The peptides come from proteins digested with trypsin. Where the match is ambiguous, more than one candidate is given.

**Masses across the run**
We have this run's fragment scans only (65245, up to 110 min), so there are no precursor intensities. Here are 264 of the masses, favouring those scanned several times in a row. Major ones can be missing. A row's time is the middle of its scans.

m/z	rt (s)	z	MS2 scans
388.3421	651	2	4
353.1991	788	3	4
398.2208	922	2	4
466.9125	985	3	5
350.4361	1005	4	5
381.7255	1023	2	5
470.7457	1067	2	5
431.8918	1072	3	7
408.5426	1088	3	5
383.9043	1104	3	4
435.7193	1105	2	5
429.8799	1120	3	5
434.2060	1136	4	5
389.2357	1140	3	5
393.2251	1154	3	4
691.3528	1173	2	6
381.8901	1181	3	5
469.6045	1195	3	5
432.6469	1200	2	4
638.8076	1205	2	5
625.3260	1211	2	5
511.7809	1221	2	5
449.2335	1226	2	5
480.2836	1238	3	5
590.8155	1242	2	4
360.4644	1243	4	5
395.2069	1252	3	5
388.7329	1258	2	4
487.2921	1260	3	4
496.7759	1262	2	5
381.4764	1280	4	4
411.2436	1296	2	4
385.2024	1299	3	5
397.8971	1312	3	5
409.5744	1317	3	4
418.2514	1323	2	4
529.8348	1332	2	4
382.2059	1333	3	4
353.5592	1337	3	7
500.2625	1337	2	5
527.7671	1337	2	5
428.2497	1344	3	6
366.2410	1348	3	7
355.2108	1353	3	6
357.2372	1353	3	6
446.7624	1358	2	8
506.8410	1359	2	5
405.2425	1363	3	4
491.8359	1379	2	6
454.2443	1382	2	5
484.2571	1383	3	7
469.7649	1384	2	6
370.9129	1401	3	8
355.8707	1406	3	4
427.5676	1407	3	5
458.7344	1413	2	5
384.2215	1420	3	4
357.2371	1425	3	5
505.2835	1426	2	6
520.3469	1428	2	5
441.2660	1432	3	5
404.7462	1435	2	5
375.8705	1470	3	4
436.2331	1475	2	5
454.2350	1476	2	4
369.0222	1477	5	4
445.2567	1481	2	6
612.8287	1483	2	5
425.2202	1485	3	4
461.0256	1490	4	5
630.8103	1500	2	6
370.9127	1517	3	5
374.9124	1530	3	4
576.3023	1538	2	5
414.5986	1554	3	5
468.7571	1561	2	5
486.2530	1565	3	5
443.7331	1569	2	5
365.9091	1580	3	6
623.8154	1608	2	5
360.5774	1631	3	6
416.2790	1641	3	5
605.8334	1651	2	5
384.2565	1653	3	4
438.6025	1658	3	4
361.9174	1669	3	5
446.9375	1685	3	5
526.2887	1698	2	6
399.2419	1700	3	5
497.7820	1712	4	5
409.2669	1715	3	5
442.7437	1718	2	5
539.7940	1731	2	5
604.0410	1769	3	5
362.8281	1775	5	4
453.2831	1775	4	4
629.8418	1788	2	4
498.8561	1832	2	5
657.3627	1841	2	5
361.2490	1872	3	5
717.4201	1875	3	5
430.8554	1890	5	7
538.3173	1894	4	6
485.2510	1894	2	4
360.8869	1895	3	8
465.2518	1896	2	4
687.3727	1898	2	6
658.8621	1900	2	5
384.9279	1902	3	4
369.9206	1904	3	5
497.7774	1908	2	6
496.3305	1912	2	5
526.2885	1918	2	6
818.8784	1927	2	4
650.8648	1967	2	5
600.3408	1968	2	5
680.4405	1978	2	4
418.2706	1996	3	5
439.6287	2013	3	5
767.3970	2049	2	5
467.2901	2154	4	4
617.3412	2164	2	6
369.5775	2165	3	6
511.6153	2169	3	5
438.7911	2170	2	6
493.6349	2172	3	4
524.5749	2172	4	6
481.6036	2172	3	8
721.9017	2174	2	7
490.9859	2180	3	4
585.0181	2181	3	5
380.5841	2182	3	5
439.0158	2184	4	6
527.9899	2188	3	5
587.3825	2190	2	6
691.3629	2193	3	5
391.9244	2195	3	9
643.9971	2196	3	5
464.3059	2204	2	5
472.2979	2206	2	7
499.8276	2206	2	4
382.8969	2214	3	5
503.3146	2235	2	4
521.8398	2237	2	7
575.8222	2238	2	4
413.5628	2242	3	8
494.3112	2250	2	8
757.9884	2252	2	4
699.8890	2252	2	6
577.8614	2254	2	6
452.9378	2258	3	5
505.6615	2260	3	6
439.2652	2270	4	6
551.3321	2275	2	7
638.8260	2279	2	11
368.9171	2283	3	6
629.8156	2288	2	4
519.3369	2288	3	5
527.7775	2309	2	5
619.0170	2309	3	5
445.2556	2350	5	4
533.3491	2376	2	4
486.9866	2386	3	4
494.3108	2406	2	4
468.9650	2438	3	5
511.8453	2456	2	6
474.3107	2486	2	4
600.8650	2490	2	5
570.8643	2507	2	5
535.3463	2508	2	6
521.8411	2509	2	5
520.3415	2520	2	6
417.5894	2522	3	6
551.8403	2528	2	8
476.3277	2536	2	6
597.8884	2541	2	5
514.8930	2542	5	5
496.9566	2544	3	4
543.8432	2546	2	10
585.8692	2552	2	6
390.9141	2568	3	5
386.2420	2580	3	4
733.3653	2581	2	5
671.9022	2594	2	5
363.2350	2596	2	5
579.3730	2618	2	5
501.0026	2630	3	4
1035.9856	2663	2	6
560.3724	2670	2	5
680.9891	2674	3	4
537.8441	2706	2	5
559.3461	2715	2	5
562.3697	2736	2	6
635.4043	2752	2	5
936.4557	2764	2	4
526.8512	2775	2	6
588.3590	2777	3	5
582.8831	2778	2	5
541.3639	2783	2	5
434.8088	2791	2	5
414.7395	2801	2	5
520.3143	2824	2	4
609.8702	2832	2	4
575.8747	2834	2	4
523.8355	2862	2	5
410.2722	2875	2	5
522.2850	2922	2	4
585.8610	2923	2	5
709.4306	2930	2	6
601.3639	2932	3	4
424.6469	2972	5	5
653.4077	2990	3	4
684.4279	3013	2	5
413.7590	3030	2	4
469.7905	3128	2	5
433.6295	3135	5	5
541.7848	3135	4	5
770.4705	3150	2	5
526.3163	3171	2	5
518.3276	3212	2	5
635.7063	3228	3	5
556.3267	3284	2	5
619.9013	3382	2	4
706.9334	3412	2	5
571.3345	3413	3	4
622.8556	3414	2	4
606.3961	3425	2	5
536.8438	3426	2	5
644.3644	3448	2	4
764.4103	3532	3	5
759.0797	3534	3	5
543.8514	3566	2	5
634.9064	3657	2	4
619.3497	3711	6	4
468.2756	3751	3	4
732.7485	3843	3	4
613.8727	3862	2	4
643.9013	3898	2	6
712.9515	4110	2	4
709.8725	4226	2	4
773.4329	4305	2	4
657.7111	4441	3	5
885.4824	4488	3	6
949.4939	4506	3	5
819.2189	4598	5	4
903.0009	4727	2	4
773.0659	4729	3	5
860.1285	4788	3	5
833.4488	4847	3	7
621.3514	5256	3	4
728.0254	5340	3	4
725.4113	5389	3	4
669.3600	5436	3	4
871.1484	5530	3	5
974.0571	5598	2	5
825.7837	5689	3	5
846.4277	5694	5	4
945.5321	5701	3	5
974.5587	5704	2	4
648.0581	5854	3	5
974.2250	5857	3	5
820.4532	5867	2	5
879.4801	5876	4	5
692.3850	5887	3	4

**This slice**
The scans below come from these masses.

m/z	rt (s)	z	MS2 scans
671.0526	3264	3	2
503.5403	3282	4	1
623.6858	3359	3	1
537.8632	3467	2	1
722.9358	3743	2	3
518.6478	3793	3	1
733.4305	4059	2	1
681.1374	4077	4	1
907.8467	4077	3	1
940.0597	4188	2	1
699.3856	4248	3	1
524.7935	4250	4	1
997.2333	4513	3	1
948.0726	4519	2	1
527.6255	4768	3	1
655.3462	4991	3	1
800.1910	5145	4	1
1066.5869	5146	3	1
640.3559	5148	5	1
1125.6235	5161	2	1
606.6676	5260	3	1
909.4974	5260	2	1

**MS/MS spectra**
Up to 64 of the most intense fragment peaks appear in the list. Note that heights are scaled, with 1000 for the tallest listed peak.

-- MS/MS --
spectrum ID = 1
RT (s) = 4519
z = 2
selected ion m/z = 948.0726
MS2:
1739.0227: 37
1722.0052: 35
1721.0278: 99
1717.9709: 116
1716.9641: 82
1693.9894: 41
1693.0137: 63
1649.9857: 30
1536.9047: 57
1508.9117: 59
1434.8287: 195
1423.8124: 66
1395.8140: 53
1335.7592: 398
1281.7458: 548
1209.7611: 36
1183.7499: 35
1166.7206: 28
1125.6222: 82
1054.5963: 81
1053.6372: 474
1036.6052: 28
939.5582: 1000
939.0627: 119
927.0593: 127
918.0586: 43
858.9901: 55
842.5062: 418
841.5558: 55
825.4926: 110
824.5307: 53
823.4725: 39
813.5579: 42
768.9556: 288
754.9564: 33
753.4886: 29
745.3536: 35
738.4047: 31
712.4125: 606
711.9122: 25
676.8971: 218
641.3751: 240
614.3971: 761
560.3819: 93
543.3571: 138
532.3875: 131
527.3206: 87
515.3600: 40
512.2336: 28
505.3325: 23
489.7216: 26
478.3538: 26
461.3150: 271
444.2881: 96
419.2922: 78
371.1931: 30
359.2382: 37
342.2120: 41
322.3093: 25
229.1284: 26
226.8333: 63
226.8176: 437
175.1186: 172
Peaks accounted for: 175.1186 -> y1 +R | 359.2382 -> y3 +IA | 543.3571 -> y5 +AI | 614.3971 -> y6 +A | 842.5062 -> y8 +ID | 1054.5963 -> y10 +PD | 1125.6222 -> y11 +A | 1335.7592 -> y13 +PL | 1434.8287 -> y14 +V | 461.3150 -> b1 +(tmtpro)-R | 560.3819 -> b2 +V | 841.5558 -> b5 +PLA | 1053.6372 -> b7 +PD | 527.3206 -> b7²⁺ | 1166.7206 -> b8 +I | 1281.7458 -> b9 +D | 641.3751 -> b9²⁺ | 676.8971 -> b10²⁺ +A | 1423.8124 -> b11 +A | 712.4125 -> b11²⁺ | 1536.9047 -> b12 +I | 768.9556 -> b12²⁺ | 1649.9857 -> b13 +I | 825.4926 -> b13²⁺ | 1721.0278 -> b14 +A | 229.1284 -> y2-NH3 | 342.2120 -> y3-NH3 | 753.4886 -> b4-NH3 | 824.5307 -> b5-NH3 | 1036.6052 -> b7-NH3 | 532.3875 -> a2 | 813.5579 -> a5 | 1508.9117 -> a12 | 939.0627 -> precursor-H2O²⁺ | 939.5582 -> precursor-NH3²⁺ | 371.1931 -> int(IDAA) | 512.2336 -> int(PDIDA)
Proposed sequence: (tmtpro)-RVPLAPDIDAAIIAR [99%]

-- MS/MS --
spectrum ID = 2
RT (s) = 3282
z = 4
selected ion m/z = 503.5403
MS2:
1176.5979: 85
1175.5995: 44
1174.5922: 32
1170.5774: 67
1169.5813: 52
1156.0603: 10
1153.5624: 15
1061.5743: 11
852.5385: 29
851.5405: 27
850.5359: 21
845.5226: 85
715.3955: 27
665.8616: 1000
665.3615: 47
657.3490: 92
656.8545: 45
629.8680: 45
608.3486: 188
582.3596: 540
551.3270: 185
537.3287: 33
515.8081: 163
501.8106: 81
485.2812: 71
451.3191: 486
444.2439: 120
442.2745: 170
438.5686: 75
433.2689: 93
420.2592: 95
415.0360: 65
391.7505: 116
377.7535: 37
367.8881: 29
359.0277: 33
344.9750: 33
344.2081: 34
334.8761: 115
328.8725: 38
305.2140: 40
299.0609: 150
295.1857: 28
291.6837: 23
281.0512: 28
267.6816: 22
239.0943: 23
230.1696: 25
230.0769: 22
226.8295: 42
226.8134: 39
Peaks accounted for: 451.3191 -> y1 +K(tmtpro) | 582.3596 -> y2 +M | 291.6837 -> y2²⁺ | 391.7505 -> b4²⁺ | 442.2745 -> b5²⁺ +T | 295.1857 -> b5³⁺ | 515.8081 -> b6²⁺ +F | 344.2081 -> b6³⁺ | 551.3270 -> b7²⁺ +A | 367.8881 -> b7³⁺ | 608.3486 -> b8²⁺ +N | 665.8616 -> b9²⁺ +D | 444.2439 -> b9³⁺ | 715.3955 -> b10²⁺ +V | 433.2689 -> b5-H2O²⁺ | 656.8545 -> b9-H2O²⁺ | 657.3490 -> b9-NH3²⁺ | 230.0769 -> int(ND) | 305.2140 -> cleaved tag
Proposed sequence: (tmtpro)-RIAHTFANDVMK(tmtpro) [99%]

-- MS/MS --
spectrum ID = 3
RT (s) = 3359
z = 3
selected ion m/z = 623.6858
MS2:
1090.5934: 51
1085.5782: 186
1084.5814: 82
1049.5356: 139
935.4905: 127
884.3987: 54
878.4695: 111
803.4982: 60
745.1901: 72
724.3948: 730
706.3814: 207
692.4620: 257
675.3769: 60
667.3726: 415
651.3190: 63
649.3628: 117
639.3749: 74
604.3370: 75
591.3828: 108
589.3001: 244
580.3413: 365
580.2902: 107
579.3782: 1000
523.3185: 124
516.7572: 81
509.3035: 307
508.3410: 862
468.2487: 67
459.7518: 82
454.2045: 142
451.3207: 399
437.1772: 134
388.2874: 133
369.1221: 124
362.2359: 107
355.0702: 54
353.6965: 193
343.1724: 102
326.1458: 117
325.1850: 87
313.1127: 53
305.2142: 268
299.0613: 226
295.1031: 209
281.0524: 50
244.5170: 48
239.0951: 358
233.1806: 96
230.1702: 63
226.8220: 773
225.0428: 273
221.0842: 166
Peaks accounted for: 451.3207 -> y1 +K(tmtpro) | 508.3410 -> y2 +G | 579.3782 -> y3 +A | 692.4620 -> y4 +L | 362.2359 -> b1 +(tmtpro)-G | 509.3035 -> b2 +F | 580.3413 -> b3 +A | 667.3726 -> b4 +S | 724.3948 -> b5 +G | 878.4695 -> b7 +PG | 935.4905 -> b8 +G | 1049.5356 -> b9 +N | 803.4982 -> y5-NH3 | 649.3628 -> b4-H2O | 706.3814 -> b5-H2O | 639.3749 -> a4 | 326.1458 -> int(PGGN) | 454.2045 -> int(PGGNQ) | 305.2142 -> cleaved tag
Proposed sequence: (tmtpro)-GFASGPGGNQLAGK(tmtpro) [99%]

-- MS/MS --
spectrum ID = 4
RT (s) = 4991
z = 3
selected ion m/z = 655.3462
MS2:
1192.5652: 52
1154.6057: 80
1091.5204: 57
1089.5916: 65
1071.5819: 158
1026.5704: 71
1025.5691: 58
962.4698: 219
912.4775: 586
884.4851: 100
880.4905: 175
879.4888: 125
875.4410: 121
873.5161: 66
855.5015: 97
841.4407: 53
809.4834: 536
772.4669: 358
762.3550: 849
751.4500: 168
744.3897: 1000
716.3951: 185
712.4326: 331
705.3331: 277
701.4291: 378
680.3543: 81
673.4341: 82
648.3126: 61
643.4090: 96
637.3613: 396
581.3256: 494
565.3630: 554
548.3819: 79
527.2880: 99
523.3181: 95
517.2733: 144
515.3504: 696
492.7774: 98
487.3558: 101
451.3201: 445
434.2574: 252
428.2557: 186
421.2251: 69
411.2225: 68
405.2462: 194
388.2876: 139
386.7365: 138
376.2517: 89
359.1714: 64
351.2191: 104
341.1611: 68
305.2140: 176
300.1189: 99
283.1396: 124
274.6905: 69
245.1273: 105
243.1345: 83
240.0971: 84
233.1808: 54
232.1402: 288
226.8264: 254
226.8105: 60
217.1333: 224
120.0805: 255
Peaks accounted for: 232.1402 -> y2 +GR | 517.2733 -> y5 +GLD | 648.3126 -> y6 +M | 705.3331 -> y7 +G | 762.3550 -> y8 +G | 875.4410 -> y9 +I | 962.4698 -> y10 +S | 1091.5204 -> y11 +E | 1192.5652 -> y12 +T | 515.3504 -> b2 +(tmtpro)-PI | 701.4291 -> b3 +W | 772.4669 -> b4 +A | 873.5161 -> b5 +T | 1089.5916 -> b7 +ES | 855.5015 -> b5-H2O | 1071.5819 -> b7-H2O | 487.3558 -> a2 | 673.4341 -> a3 | 341.1611 -> int(WAT-H2O) | 359.1714 -> int(WAT) | 305.2140 -> cleaved tag
Proposed sequence: (tmtpro)-PIWATESIGGMGLDGR [99%]

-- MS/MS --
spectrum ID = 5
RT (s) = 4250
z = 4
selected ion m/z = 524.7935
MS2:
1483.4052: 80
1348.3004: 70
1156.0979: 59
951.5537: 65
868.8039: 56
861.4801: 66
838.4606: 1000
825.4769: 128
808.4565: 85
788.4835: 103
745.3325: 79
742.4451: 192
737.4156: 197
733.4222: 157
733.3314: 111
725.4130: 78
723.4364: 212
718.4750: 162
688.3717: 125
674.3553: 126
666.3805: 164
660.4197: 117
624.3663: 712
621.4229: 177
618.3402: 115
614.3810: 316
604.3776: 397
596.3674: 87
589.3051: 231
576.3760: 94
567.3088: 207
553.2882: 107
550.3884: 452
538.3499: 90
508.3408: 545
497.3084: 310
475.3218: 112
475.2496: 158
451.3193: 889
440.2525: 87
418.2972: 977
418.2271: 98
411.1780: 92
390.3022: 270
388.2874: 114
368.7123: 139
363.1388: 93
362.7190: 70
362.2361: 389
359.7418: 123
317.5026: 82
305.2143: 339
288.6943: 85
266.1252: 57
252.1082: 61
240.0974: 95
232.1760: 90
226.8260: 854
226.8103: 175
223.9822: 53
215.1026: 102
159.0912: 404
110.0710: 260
Peaks accounted for: 451.3193 -> y1 +K(tmtpro) | 614.3810 -> y2 +Y | 742.4451 -> y3 +Q | 440.2525 -> y4²⁺ +H | 618.3402 -> y7²⁺ +IEN | 418.2972 -> b1 +(tmtpro)-L | 604.3776 -> b2 +W | 733.4222 -> b3 +E | 861.4801 -> b4 +Q | 725.4130 -> y3-NH3 | 553.2882 -> y6-NH3²⁺ | 390.3022 -> a1 | 576.3760 -> a2 | 110.0710 -> immonium H | 159.0912 -> immonium W | 305.2143 -> cleaved tag
Proposed sequence: (tmtpro)-LWEQIENHQYK(tmtpro) [90%]

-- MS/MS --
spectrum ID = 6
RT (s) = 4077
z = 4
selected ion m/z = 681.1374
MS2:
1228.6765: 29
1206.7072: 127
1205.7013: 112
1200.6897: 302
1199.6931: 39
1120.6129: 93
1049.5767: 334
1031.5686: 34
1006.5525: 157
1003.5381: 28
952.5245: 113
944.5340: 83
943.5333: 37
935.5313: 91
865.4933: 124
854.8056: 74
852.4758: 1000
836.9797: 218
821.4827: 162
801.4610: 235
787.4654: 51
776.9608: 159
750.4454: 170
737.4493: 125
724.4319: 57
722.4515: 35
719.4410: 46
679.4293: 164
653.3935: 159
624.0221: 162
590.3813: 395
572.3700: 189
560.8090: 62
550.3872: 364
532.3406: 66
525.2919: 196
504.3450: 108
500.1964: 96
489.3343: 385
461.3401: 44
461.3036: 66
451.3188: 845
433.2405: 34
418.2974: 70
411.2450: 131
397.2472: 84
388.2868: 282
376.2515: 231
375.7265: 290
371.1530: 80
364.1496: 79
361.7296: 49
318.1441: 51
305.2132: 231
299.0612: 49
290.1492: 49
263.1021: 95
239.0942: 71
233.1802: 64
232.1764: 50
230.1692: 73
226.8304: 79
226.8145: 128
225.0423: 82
Peaks accounted for: 451.3188 -> y1 +K(tmtpro) | 550.3872 -> y2 +V | 679.4293 -> y3 +E | 865.4933 -> y5 +GE | 952.5245 -> y6 +S | 1049.5767 -> y7 +P | 525.2919 -> y7²⁺ | 1120.6129 -> y8 +A | 560.8090 -> y8²⁺ | 776.9608 -> y9²⁺ +K(tmtpro) | 935.5313 -> y12²⁺ +PGY | 624.0221 -> y12³⁺ | 376.2515 -> b1 +(tmtpro)-A | 489.3343 -> b2 +I | 590.3813 -> b3 +T | 737.4493 -> b4 +F | 852.4758 -> b5 +D | 1006.5525 -> b7 +PG | 801.4610 -> b9²⁺ +YK(tmtpro) | 836.9797 -> b10²⁺ +A | 1031.5686 -> y7-H2O | 572.3700 -> b3-H2O | 719.4410 -> b4-H2O | 461.3401 -> a2 | 263.1021 -> int(FD) | 318.1441 -> int(PGY) | 364.1496 -> int(TFD) | 371.1530 -> int(PSGE) | 500.1964 -> int(PSGEE) | 504.3450 -> int(K(tmtpro)A) | 653.3935 -> int(GYK(tmtpro)) | 724.4319 -> int(GYK(tmtpro)A) | 750.4454 -> int(PGYK(tmtpro)) | 821.4827 -> int(PGYK(tmtpro)A) | 305.2132 -> cleaved tag
Proposed sequence: (tmtpro)-AITFDPGYK(tmtpro)APSGEEVK(tmtpro) [99%]

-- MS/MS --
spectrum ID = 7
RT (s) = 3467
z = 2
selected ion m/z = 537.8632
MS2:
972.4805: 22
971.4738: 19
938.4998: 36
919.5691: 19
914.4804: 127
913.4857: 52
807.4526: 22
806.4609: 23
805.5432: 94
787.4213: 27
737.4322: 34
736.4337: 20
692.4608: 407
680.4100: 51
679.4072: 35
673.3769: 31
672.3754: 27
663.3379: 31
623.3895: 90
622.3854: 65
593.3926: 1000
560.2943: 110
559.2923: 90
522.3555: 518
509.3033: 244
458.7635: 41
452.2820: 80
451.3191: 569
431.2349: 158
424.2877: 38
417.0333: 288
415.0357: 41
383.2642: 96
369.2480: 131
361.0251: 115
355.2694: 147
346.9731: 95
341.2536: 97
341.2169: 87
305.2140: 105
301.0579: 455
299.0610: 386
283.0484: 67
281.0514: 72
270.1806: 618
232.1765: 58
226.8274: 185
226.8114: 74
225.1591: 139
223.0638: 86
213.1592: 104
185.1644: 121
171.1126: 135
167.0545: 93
Peaks accounted for: 451.3191 -> y1 +K(tmtpro) | 522.3555 -> y2 +A | 593.3926 -> y3 +A | 692.4608 -> y4 +V | 805.5432 -> y5 +L | 171.1126 -> b2 +IG | 270.1806 -> b3 +V | 383.2642 -> b4 +L | 355.2694 -> a4 | 185.1644 -> int(VL-CO) | 213.1592 -> int(VL) | 369.2480 -> int(GVLV) | 305.2140 -> cleaved tag
Proposed sequence: IGVLVAAK(tmtpro) [99%]

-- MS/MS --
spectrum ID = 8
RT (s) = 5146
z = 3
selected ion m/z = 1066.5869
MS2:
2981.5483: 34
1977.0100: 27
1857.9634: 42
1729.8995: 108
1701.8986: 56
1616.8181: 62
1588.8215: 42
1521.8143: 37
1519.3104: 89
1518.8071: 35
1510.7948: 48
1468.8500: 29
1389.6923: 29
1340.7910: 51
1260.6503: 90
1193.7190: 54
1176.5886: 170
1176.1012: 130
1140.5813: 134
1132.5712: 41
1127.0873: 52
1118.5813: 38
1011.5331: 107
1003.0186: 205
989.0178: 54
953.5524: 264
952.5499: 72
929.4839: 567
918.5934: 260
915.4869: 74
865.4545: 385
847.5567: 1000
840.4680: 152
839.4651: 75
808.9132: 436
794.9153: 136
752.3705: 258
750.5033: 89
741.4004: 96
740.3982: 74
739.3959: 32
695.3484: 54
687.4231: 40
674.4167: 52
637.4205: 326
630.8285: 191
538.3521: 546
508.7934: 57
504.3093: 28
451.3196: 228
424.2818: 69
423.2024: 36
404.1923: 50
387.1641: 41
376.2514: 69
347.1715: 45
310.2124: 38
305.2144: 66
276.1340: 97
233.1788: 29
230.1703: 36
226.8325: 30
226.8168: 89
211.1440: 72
Peaks accounted for: 451.3196 -> y1 +K(tmtpro) | 538.3521 -> y2 +S | 637.4205 -> y3 +V | 750.5033 -> y4 +L | 847.5567 -> y5 +P | 424.2818 -> y5²⁺ | 918.5934 -> y6 +A | 1193.7190 -> y8 +QF | 1340.7910 -> y9 +F | 1468.8500 -> y10 +Q | 376.2514 -> b1 +(tmtpro)-A | 504.3093 -> b3 +GA | 674.4167 -> b5 +GI | 508.7934 -> b8²⁺ +ARD | 1260.6503 -> b10 +ED | 630.8285 -> b10²⁺ | 1389.6923 -> b11 +E | 695.3484 -> b11²⁺ | 752.3705 -> b12²⁺ +N | 1616.8181 -> b13 +L | 808.9132 -> b13²⁺ | 1729.8995 -> b14 +I | 865.4545 -> b14²⁺ | 1857.9634 -> b15 +Q | 929.4839 -> b15²⁺ | 1003.0186 -> b16²⁺ +F | 1140.5813 -> b18²⁺ +QF | 1176.1012 -> b19²⁺ +A | 1588.8215 -> a13 | 1701.8986 -> a14 | 211.1440 -> int(PL) | 276.1340 -> int(QF) | 310.2124 -> int(PLV) | 347.1715 -> int(QFA) | 404.1923 -> int(QFQ) | 423.2024 -> int(FQF) | 305.2144 -> cleaved tag
Proposed sequence: (tmtpro)-AGAGIARDEDENLIQFQFAPLVSK(tmtpro) [99%]

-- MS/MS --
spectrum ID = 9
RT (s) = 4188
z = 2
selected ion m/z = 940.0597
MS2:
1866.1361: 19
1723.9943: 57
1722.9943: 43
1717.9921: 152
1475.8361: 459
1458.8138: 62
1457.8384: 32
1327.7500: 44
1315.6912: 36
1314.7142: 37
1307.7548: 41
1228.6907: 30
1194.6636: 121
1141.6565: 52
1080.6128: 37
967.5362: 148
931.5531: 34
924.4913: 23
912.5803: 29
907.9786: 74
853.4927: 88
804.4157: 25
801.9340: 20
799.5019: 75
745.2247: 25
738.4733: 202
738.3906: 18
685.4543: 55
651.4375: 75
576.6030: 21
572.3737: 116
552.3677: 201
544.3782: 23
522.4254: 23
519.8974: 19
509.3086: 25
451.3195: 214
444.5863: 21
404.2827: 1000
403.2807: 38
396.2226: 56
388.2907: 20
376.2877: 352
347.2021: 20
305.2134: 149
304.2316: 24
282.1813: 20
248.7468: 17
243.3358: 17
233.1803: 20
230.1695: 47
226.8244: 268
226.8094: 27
Peaks accounted for: 451.3195 -> y1 +K(tmtpro) | 552.3677 -> y2 +T | 651.4375 -> y3 +V | 738.4733 -> y4 +S | 853.4927 -> y5 +D | 967.5362 -> y6 +N | 1080.6128 -> y7 +I | 1194.6636 -> y8 +N | 1307.7548 -> y9 +I | 1475.8361 -> y11 +PA | 404.2827 -> b1 +(tmtpro)-V | 572.3737 -> b3 +PA | 685.4543 -> b4 +I | 799.5019 -> b5 +N | 912.5803 -> b6 +I | 1141.6565 -> b8 +ND | 1228.6907 -> b9 +S | 1327.7500 -> b10 +V | 1457.8384 -> y11-H2O | 1458.8138 -> y11-NH3 | 376.2877 -> a1 | 544.3782 -> a3 | 931.5531 -> precursor-NH3²⁺ | 282.1813 -> int(PAI) | 396.2226 -> int(PAIN) | 509.3086 -> int(PAINI) | 305.2134 -> cleaved tag
Proposed sequence: (tmtpro)-VPAININDSVTK(tmtpro) [99%]

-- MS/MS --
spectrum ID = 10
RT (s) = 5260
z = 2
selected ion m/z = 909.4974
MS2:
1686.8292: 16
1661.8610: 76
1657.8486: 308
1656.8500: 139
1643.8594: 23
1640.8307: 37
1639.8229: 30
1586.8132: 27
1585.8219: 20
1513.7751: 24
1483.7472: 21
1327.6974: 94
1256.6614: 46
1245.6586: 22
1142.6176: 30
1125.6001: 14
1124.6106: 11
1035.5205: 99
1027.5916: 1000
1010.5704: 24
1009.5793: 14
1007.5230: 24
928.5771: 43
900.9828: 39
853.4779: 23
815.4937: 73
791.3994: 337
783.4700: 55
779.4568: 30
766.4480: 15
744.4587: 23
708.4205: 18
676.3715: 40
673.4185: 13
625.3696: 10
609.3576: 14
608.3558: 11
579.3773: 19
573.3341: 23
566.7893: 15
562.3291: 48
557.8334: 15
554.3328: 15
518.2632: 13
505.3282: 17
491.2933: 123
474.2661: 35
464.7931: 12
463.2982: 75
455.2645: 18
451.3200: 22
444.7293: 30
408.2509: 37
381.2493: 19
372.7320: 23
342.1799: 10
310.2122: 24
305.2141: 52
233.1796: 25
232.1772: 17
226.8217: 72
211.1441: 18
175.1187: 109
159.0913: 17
Peaks accounted for: 175.1187 -> y1 +R | 474.2661 -> y4 +ALD | 573.3341 -> y5 +V | 783.4700 -> y7 +PI | 1027.5916 -> y9 +PF | 1142.6176 -> y10 +D | 1256.6614 -> y11 +N | 1327.6974 -> y12 +A | 491.2933 -> b1 +(tmtpro)-W | 562.3291 -> b2 +A | 676.3715 -> b3 +N | 791.3994 -> b4 +D | 1035.5205 -> b6 +PF | 1245.6586 -> b8 +PI | 1643.8594 -> b12 | 766.4480 -> y7-NH3 | 1009.5793 -> y9-H2O | 1010.5704 -> y9-NH3 | 1124.6106 -> y10-H2O | 1125.6001 -> y10-NH3 | 463.2982 -> a1 | 1007.5230 -> a6 | 900.9828 -> precursor-NH3²⁺ | 211.1441 -> int(PI) | 310.2122 -> int(PIV) | 342.1799 -> int(PFP) | 381.2493 -> int(PIVA) | 455.2645 -> int(PFPI) | 554.3328 -> int(PFPIV) | 609.3576 -> int(PIVALD) | 625.3696 -> int(PFPIVA) | 159.0913 -> immonium W | 305.2141 -> cleaved tag
Proposed sequence: (tmtpro)-WANDPFPIVALDR [99%]

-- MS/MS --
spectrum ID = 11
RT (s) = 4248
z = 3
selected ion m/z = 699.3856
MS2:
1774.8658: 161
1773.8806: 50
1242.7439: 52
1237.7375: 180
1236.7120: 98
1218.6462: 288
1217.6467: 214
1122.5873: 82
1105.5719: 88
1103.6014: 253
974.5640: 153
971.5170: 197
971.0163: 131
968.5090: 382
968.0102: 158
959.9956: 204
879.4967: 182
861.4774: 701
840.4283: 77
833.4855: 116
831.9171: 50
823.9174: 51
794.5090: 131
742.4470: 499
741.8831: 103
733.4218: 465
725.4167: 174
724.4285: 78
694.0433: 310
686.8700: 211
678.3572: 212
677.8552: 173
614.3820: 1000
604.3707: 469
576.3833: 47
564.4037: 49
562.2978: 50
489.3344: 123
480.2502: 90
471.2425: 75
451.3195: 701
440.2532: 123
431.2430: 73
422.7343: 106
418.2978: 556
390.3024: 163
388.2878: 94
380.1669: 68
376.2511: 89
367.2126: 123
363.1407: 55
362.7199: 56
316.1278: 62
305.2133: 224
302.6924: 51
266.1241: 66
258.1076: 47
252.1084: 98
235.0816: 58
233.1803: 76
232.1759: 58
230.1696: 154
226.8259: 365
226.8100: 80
The same neutral mass as scan 5, in a different charge state and at about the same time. The peaks in common include that scan's b1, b2, b3, b4, y1, y2, y3 and y4²⁺.
Peaks accounted for: 451.3195 -> y1 +K(tmtpro) | 614.3820 -> y2 +Y | 742.4470 -> y3 +Q | 879.4967 -> y4 +H | 440.2532 -> y4²⁺ | 1122.5873 -> y6 +EN | 418.2978 -> b1 +(tmtpro)-L | 604.3707 -> b2 +W | 733.4218 -> b3 +E | 861.4774 -> b4 +Q | 974.5640 -> b5 +I | 1103.6014 -> b6 +E | 1217.6467 -> b7 +N | 677.8552 -> b8²⁺ +H | 741.8831 -> b9²⁺ +Q | 724.4285 -> y3-H2O | 725.4167 -> y3-NH3 | 1105.5719 -> y6-NH3 | 1218.6462 -> y7-NH3 | 390.3024 -> a1 | 576.3833 -> a2 | 833.4855 -> a4 | 252.1084 -> int(NH) | 258.1076 -> int(EQ) | 266.1241 -> int(HQ) | 316.1278 -> int(WE) | 380.1669 -> int(NHQ) | 305.2133 -> cleaved tag | 678.3572 -> b8²⁺ 13C
Proposed sequence: (tmtpro)-LWEQIENHQYK(tmtpro) [99%]

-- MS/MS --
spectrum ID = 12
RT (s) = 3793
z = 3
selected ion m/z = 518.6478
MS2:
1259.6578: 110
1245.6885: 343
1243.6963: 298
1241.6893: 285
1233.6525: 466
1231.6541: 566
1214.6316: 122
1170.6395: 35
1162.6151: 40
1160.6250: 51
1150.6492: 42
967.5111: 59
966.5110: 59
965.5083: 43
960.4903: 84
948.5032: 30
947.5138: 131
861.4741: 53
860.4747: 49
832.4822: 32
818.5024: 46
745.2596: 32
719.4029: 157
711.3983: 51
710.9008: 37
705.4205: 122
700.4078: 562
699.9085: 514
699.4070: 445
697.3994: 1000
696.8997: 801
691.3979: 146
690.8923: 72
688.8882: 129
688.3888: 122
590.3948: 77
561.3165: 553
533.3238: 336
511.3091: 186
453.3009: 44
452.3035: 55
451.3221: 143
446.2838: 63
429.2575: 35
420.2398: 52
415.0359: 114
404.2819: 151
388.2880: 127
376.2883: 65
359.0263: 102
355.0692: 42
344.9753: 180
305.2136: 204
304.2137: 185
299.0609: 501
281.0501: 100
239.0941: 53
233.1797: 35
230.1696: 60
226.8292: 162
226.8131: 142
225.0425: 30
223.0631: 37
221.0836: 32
Peaks accounted for: 451.3221 -> y1 +K(tmtpro) | 304.2137 -> y2²⁺ +R | 511.3091 -> y5²⁺ +WLD | 1150.6492 -> y6 +E | 404.2819 -> b1 +(tmtpro)-V | 533.3238 -> b2 +E | 719.4029 -> b3 +W | 832.4822 -> b4 +L | 947.5138 -> b5 +D | 590.3948 -> y2-NH3 | 705.4205 -> y3-NH3 | 818.5024 -> y4-NH3 | 376.2883 -> a1 | 305.2136 -> cleaved tag
Proposed sequence: (tmtpro)-VEWLDRK(tmtpro) [99%]

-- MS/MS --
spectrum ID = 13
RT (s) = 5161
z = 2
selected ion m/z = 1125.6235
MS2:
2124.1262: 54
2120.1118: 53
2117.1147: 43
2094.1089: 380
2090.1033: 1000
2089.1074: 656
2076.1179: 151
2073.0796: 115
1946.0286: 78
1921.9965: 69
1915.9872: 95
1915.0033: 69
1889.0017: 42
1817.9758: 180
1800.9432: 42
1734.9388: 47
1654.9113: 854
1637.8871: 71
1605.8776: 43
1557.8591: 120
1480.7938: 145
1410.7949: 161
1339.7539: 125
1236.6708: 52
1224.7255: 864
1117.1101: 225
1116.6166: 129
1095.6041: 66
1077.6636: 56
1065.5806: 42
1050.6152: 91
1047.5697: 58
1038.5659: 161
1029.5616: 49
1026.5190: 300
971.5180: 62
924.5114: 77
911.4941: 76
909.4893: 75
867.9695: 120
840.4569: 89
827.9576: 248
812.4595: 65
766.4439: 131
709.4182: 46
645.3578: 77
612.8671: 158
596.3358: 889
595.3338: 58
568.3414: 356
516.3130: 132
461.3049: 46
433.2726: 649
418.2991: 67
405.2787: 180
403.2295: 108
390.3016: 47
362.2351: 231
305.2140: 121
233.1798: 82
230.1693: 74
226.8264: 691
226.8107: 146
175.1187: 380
Peaks accounted for: 175.1187 -> y1 +R | 403.2295 -> y3 +ID | 516.3130 -> y4 +I | 645.3578 -> y5 +E | 1077.6636 -> y6 +K(tmtpro) | 1224.7255 -> y7 +F | 612.8671 -> y7²⁺ | 1339.7539 -> y8 +D | 1410.7949 -> y9 +A | 1557.8591 -> y10 +F | 1654.9113 -> y11 +P | 827.9576 -> y11²⁺ | 1817.9758 -> y12 +Y | 909.4893 -> y12²⁺ | 1889.0017 -> y13 +A | 362.2351 -> b1 +(tmtpro)-G | 433.2726 -> b2 +A | 596.3358 -> b3 +Y | 840.4569 -> b5 +PF | 911.4941 -> b6 +A | 1026.5190 -> b7 +D | 1605.8776 -> b9 +FK(tmtpro) | 1734.9388 -> b10 +E | 867.9695 -> b10²⁺ | 924.5114 -> b11²⁺ +I | 2076.1179 -> b13 +ID | 1038.5659 -> b13²⁺ | 1637.8871 -> y11-NH3 | 1800.9432 -> y12-NH3 | 1029.5616 -> b13-H2O²⁺ | 405.2787 -> a2 | 568.3414 -> a3 | 812.4595 -> a5 | 1116.6166 -> precursor-H2O²⁺ | 1117.1101 -> precursor-NH3²⁺ | 709.4182 -> int(FK(tmtpro)E) | 766.4439 -> int(ADFK(tmtpro)) | 305.2140 -> cleaved tag
Proposed sequence: (tmtpro)-GAYPFADFK(tmtpro)EIIDR [99%]

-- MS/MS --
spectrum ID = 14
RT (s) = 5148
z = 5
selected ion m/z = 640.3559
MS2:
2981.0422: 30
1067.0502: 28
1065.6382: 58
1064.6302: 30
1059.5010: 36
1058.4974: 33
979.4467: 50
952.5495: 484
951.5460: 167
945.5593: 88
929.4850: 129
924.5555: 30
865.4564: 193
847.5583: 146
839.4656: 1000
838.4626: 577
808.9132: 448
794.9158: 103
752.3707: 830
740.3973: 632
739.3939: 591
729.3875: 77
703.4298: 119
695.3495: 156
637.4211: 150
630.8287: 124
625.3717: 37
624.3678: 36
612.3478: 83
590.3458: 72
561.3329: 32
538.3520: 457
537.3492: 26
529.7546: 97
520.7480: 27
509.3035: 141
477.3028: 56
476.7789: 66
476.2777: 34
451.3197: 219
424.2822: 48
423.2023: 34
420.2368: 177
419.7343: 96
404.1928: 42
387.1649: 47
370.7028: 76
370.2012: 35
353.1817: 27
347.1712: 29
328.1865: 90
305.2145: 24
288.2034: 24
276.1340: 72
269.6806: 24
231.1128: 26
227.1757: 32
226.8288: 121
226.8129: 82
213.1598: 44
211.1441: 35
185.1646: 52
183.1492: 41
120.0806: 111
Same neutral mass as scan 8, at another charge and at about the same time. The peaks in common include that scan's b13²⁺, b14²⁺, b15²⁺, y1, y2, y3, y5 and y5²⁺.
Peaks accounted for: 451.3197 -> y1 +K(tmtpro) | 538.3520 -> y2 +S | 269.6806 -> y2²⁺ | 637.4211 -> y3 +V | 847.5583 -> y5 +PL | 424.2822 -> y5²⁺ | 561.3329 -> b4 | 630.8287 -> b10²⁺ | 695.3495 -> b11²⁺ +E | 752.3707 -> b12²⁺ +N | 808.9132 -> b13²⁺ +L | 865.4564 -> b14²⁺ +I | 929.4850 -> b15²⁺ +Q | 1067.0502 -> b17²⁺ +FQ | 347.1712 -> int(QFA) | 404.1928 -> int(QFQ) | 423.2023 -> int(FQF) | 120.0806 -> immonium F | 305.2145 -> cleaved tag
Proposed sequence: (tmtpro)-AGAGIARDEDENLIQFQFAPLVSK(tmtpro) [99%]

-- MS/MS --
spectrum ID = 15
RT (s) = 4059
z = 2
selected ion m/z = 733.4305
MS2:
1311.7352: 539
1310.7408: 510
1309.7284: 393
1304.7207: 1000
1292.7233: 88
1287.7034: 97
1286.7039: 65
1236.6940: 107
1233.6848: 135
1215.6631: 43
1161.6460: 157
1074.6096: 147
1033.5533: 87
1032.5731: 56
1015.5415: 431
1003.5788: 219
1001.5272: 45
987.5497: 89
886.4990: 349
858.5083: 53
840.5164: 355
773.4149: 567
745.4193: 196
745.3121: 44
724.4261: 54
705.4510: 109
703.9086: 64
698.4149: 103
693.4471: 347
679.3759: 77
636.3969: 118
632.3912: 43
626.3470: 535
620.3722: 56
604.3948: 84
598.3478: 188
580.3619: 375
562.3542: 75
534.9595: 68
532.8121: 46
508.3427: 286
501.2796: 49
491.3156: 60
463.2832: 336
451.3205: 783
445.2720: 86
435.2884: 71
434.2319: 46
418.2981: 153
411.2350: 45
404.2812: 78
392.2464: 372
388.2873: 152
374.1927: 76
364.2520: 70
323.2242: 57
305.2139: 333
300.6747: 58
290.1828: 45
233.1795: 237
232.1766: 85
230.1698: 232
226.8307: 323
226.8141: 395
Peaks accounted for: 451.3205 -> y1 +K(tmtpro) | 580.3619 -> y2 +E | 693.4471 -> y3 +L | 840.5164 -> y4 +F | 1003.5788 -> y5 +Y | 1074.6096 -> y6 +A | 392.2464 -> b1 +(tmtpro)-S | 463.2832 -> b2 +A | 626.3470 -> b3 +Y | 773.4149 -> b4 +F | 886.4990 -> b5 +L | 1015.5415 -> b6 +E | 562.3542 -> y2-H2O | 445.2720 -> b2-H2O | 364.2520 -> a1 | 435.2884 -> a2 | 598.3478 -> a3 | 745.4193 -> a4 | 858.5083 -> a5 | 987.5497 -> a6 | 724.4261 -> precursor-H2O²⁺ | 305.2139 -> cleaved tag
Proposed sequence: (tmtpro)-SAYFLEK(tmtpro) [99%]

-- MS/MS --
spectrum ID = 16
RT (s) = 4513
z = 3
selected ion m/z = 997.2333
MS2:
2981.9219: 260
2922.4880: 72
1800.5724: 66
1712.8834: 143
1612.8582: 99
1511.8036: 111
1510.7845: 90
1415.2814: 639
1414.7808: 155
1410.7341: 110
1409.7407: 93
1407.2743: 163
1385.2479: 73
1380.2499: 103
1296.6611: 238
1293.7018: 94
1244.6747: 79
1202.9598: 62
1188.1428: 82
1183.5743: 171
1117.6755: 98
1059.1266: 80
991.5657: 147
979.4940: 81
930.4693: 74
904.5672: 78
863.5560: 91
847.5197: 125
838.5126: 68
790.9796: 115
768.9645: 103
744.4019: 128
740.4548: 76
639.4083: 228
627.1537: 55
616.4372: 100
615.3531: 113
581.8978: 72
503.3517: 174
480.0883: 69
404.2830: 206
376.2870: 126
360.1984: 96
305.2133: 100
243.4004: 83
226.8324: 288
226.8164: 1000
Peaks accounted for: 360.1984 -> y3 +QGR | 615.3531 -> y6 +AAI | 744.4019 -> y7 +E | 930.4693 -> y9 +GE | 1183.5743 -> y12 +D(-h2o)GV | 1296.6611 -> y13 +I | 1409.7407 -> y14 +I | 1510.7845 -> y15 +T | 1712.8834 -> y17 +TT | 1293.7018 -> y22²⁺ | 404.2830 -> b1 +(tmtpro)-V | 503.3517 -> b2 +V | 616.4372 -> b3 +I | 581.8978 -> b5²⁺ +NK(tmtpro) | 639.4083 -> b6²⁺ +D | 740.4548 -> b8²⁺ +TT | 790.9796 -> b9²⁺ +T | 847.5197 -> b10²⁺ +I | 1059.1266 -> b15²⁺ | 838.5126 -> b10-H2O²⁺ | 376.2870 -> a1 | 991.5657 -> precursor-NH3³⁺ | 305.2133 -> cleaved tag | 1410.7341 -> y14 13C
Proposed sequence: (tmtpro)-VVINK(tmtpro)DTTTIID(-h2o)GVGEEAAIQGR [85%]

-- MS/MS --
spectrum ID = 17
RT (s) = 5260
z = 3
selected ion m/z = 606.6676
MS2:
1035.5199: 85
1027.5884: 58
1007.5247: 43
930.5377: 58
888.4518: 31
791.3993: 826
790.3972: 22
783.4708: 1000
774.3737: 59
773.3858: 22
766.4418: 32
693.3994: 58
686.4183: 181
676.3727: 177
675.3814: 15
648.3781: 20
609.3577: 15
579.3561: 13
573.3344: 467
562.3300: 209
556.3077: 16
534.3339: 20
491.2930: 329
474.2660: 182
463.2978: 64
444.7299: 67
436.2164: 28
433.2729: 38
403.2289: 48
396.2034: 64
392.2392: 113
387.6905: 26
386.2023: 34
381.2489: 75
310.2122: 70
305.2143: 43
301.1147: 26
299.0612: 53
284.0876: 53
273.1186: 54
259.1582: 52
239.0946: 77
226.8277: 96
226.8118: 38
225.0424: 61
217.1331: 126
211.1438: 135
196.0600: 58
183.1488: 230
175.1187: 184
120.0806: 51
Same neutral mass as scan 10, in a different charge state and at about the same time. Recurring here: that scan's b3, b4, b6, y1, y4, y5, y7 and y9.
Peaks accounted for: 175.1187 -> y1 +R | 403.2289 -> y3 +LD | 474.2660 -> y4 +A | 573.3344 -> y5 +V | 686.4183 -> y6 +I | 783.4708 -> y7 +P | 392.2392 -> y7²⁺ | 930.5377 -> y8 +F | 1027.5884 -> y9 +P | 491.2930 -> b1 +(tmtpro)-W | 562.3300 -> b2 +A | 676.3727 -> b3 +N | 791.3993 -> b4 +D | 888.4518 -> b5 +P | 1035.5199 -> b6 +F | 273.1186 -> y2-NH3 | 386.2023 -> y3-NH3 | 556.3077 -> y5-NH3 | 766.4418 -> y7-NH3 | 773.3858 -> b4-H2O | 774.3737 -> b4-NH3 | 463.2978 -> a1 | 534.3339 -> a2 | 648.3781 -> a3 | 1007.5247 -> a6 | 183.1488 -> int(PI-CO) | 211.1438 -> int(PI) | 301.1147 -> int(AND) | 310.2122 -> int(PIV) | 381.2489 -> int(PIVA) | 609.3577 -> int(PIVALD) | 120.0806 -> immonium F | 305.2143 -> cleaved tag
Proposed sequence: (tmtpro)-WANDPFPIVALDR [99%]

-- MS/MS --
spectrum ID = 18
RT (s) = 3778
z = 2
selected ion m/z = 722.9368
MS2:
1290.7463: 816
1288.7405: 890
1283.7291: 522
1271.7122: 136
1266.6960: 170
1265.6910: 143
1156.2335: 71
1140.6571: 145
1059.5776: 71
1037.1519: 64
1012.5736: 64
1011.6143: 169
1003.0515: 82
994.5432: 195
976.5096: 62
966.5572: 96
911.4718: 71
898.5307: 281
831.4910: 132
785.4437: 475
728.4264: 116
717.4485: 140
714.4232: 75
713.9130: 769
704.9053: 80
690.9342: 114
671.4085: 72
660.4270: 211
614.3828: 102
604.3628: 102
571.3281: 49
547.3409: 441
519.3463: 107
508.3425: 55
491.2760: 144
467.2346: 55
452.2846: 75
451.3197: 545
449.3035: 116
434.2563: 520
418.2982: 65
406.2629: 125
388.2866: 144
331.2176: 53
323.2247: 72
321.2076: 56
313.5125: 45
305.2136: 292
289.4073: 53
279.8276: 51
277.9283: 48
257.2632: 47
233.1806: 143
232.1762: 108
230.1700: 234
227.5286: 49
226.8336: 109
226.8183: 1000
Peaks accounted for: 451.3197 -> y1 +K(tmtpro) | 614.3828 -> y2 +Y | 671.4085 -> y3 +G | 728.4264 -> y4 +G | 785.4437 -> y5 +G | 898.5307 -> y6 +L | 1011.6143 -> y7 +L | 434.2563 -> b1 +(tmtpro)-E | 547.3409 -> b2 +L | 660.4270 -> b3 +L | 717.4485 -> b4 +G | 831.4910 -> b6 +GG | 994.5432 -> b7 +Y | 406.2629 -> a1 | 519.3463 -> a2 | 966.5572 -> a7 | 714.4232 -> precursor-NH3²⁺ | 305.2136 -> cleaved tag
Proposed sequence: (tmtpro)-ELLGGGYK(tmtpro) [99%]

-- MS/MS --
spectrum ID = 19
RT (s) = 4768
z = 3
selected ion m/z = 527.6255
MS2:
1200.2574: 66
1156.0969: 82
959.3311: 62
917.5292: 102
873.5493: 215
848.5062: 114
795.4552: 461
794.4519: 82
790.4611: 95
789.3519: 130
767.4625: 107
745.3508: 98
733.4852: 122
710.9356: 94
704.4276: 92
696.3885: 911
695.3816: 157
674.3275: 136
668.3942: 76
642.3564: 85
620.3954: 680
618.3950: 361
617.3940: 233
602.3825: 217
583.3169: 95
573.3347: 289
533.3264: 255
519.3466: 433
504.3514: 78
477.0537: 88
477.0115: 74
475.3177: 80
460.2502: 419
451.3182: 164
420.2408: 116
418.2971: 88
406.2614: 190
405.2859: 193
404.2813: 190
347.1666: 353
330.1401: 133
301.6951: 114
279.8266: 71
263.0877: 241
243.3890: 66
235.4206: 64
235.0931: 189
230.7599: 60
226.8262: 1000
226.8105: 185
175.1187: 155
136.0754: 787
Peaks accounted for: 175.1187 -> y1 +R | 347.1666 -> y3 +GD | 460.2502 -> y4 +I | 573.3347 -> y5 +L | 406.2614 -> b1 +(tmtpro)-T | 519.3466 -> b2 +L | 620.3954 -> b3 +T | 848.5062 -> b5 +LD | 330.1401 -> y3-NH3 | 602.3825 -> b3-H2O
Proposed sequence: (tmtpro)-TLTLDC(cam)LIGDR [99%]

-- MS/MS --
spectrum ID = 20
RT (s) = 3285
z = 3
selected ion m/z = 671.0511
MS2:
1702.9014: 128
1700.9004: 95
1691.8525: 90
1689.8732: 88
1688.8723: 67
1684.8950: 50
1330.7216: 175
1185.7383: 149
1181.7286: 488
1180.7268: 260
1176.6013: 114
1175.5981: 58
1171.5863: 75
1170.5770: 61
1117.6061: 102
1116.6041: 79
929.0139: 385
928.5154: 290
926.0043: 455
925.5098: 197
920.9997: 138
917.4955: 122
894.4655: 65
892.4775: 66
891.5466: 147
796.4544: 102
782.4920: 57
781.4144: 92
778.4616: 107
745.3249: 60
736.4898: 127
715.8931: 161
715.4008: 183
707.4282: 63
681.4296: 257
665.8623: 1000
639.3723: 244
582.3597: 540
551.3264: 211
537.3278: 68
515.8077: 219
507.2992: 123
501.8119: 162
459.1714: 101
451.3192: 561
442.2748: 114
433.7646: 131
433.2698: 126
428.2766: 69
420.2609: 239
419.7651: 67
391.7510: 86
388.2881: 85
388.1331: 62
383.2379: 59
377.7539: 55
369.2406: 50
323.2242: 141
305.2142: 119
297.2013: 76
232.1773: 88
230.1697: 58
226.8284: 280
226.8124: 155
The same neutral mass as scan 2, at another charge and at about the same time. Recurring here: scan 2's b4²⁺, b5²⁺, b6²⁺, b7²⁺, b9²⁺, b10²⁺, y1 and y2.
Peaks accounted for: 451.3192 -> y1 +K(tmtpro) | 582.3597 -> y2 +M | 681.4296 -> y3 +V | 796.4544 -> y4 +D | 323.2242 -> b3²⁺ +(tmtpro)-RIA | 782.4920 -> b4 +H | 391.7510 -> b4²⁺ | 442.2748 -> b5²⁺ +T | 515.8077 -> b6²⁺ +F | 551.3264 -> b7²⁺ +A | 1330.7216 -> b9 +ND | 665.8623 -> b9²⁺ | 715.4008 -> b10²⁺ +V | 892.4775 -> y5-H2O | 383.2379 -> b4-NH3²⁺ | 433.2698 -> b5-H2O²⁺ | 433.7646 -> b5-NH3²⁺ | 507.2992 -> b6-NH3²⁺ | 305.2142 -> cleaved tag
Proposed sequence: (tmtpro)-RIAHTFANDVMK(tmtpro) [99%]
Probably co-isolated: (tmtpro)-TTVTALK(tmtpro), charge 2, m/z 671.43; its peaks: 707.4282 -> b4 | 736.4898 -> y4 | 778.4616 -> b5 | 891.5466 -> b6

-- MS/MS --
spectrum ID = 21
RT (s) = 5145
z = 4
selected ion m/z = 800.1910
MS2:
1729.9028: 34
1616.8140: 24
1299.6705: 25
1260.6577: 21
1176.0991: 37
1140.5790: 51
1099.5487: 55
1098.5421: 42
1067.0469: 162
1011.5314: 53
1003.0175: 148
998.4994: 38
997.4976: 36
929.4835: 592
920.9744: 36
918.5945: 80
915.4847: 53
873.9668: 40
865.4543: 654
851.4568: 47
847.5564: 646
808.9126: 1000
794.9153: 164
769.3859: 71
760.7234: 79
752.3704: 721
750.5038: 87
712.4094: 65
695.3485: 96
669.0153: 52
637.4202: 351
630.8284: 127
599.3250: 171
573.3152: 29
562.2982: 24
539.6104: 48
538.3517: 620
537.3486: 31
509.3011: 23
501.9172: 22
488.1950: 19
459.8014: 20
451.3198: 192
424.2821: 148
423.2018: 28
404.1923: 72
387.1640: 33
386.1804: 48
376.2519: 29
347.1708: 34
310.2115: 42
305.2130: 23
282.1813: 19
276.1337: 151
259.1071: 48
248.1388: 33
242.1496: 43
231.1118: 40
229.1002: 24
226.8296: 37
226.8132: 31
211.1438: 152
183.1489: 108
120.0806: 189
Same neutral mass as scan 8, at another charge and at about the same time. The peaks in common include that scan's b19²⁺, y1, y2, y3, y4, y5, y5²⁺ and y6.
Peaks accounted for: 451.3198 -> y1 +K(tmtpro) | 538.3517 -> y2 +S | 637.4202 -> y3 +V | 750.5038 -> y4 +L | 847.5564 -> y5 +P | 424.2821 -> y5²⁺ | 918.5945 -> y6 +A | 459.8014 -> y6²⁺ | 376.2519 -> b1 +(tmtpro)-A | 573.3152 -> b9²⁺ | 1260.6577 -> b10 +D | 630.8284 -> b10²⁺ | 695.3485 -> b11²⁺ +E | 752.3704 -> b12²⁺ +N | 1616.8140 -> b13 +L | 808.9126 -> b13²⁺ | 1729.9028 -> b14 +I | 865.4543 -> b14²⁺ | 929.4835 -> b15²⁺ +Q | 1003.0175 -> b16²⁺ +F | 1067.0469 -> b17²⁺ +Q | 1140.5790 -> b18²⁺ +F | 1176.0991 -> b19²⁺ +A | 310.2115 -> y3-H2O²⁺ | 920.9744 -> b15-NH3²⁺ | 183.1489 -> int(PL-CO) | 211.1438 -> int(PL) | 242.1496 -> int(IQ) | 248.1388 -> int(QF-CO) | 276.1337 -> int(QF) | 282.1813 -> int(APL) | 347.1708 -> int(QFA) | 404.1923 -> int(QFQ) | 423.2018 -> int(FQF) | 120.0806 -> immonium F | 305.2130 -> cleaved tag
Proposed sequence: (tmtpro)-AGAGIARDEDENLIQFQFAPLVSK(tmtpro) [99%]

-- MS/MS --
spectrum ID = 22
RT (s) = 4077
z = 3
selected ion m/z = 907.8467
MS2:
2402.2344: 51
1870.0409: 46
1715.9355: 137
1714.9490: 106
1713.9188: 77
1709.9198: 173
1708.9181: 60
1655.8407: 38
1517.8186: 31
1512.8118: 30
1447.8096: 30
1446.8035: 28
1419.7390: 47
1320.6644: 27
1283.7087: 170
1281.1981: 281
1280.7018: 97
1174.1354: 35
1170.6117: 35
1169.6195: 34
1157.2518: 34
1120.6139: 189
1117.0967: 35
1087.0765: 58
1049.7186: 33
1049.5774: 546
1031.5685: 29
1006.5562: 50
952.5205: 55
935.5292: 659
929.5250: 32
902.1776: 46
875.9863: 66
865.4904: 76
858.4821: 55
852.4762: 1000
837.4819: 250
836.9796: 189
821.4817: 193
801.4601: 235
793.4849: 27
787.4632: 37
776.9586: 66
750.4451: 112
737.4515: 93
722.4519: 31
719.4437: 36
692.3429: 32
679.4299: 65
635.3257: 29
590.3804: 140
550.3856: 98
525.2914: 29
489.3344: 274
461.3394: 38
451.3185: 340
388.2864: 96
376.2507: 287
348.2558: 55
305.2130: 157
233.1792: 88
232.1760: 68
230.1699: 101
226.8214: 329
The same neutral mass as scan 6, at another charge and at about the same time. Shared peaks include scan 6's y3, y5, y6, y7, y7²⁺, y8, y9²⁺ and y12²⁺.
Peaks accounted for: 451.3185 -> y1 +K(tmtpro) | 550.3856 -> y2 +V | 679.4299 -> y3 +E | 865.4904 -> y5 +GE | 952.5205 -> y6 +S | 1049.5774 -> y7 +P | 525.2914 -> y7²⁺ | 1120.6139 -> y8 +A | 776.9586 -> y9²⁺ +K(tmtpro) | 1870.0409 -> y12 +PGY | 935.5292 -> y12²⁺ | 1117.0967 -> y15²⁺ +TFD | 376.2507 -> b1 +(tmtpro)-A | 489.3344 -> b2 +I | 590.3804 -> b3 +T | 737.4515 -> b4 +F | 852.4762 -> b5 +D | 1006.5562 -> b7 +PG | 1169.6195 -> b8 +Y | 801.4601 -> b9²⁺ +K(tmtpro) | 836.9796 -> b10²⁺ +A | 1031.5685 -> y7-H2O | 719.4437 -> b4-H2O | 348.2558 -> a1 | 461.3394 -> a2 | 902.1776 -> precursor-NH3³⁺ | 750.4451 -> int(PGYK(tmtpro)) | 821.4817 -> int(PGYK(tmtpro)A) | 305.2130 -> cleaved tag | 837.4819 -> b10²⁺ 13C
Proposed sequence: (tmtpro)-AITFDPGYK(tmtpro)APSGEEVK(tmtpro) [99%]

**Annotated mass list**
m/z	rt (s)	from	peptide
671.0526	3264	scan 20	(tmtpro)-RIAHTFANDVMK(tmtpro)
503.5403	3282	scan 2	(tmtpro)-RIAHTFANDVMK(tmtpro)
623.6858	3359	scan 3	(tmtpro)-GFASGPGGNQLAGK(tmtpro)
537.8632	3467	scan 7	IGVLVAAK(tmtpro)
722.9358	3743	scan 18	(tmtpro)-ELLGGGYK(tmtpro)
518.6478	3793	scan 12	(tmtpro)-VEWLDRK(tmtpro)
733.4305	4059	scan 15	(tmtpro)-SAYFLEK(tmtpro)
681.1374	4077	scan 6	(tmtpro)-AITFDPGYK(tmtpro)APSGEEVK(tmtpro)
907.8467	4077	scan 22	(tmtpro)-AITFDPGYK(tmtpro)APSGEEVK(tmtpro)
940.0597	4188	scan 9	(tmtpro)-VPAININDSVTK(tmtpro)
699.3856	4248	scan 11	(tmtpro)-LWEQIENHQYK(tmtpro)
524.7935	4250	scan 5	(tmtpro)-LWEQIENHQYK(tmtpro)
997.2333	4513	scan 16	(tmtpro)-VVINK(tmtpro)DTTTIID(-h2o)GVGEEAAIQGR
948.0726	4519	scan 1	(tmtpro)-RVPLAPDIDAAIIAR
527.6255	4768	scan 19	(tmtpro)-TLTLDC(cam)LIGDR
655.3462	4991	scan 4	(tmtpro)-PIWATESIGGMGLDGR
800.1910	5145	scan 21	(tmtpro)-AGAGIARDEDENLIQFQFAPLVSK(tmtpro)
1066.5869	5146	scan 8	(tmtpro)-AGAGIARDEDENLIQFQFAPLVSK(tmtpro)
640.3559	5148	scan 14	(tmtpro)-AGAGIARDEDENLIQFQFAPLVSK(tmtpro)
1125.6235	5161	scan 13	(tmtpro)-GAYPFADFK(tmtpro)EIIDR
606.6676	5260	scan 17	(tmtpro)-WANDPFPIVALDR
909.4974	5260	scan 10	(tmtpro)-WANDPFPIVALDR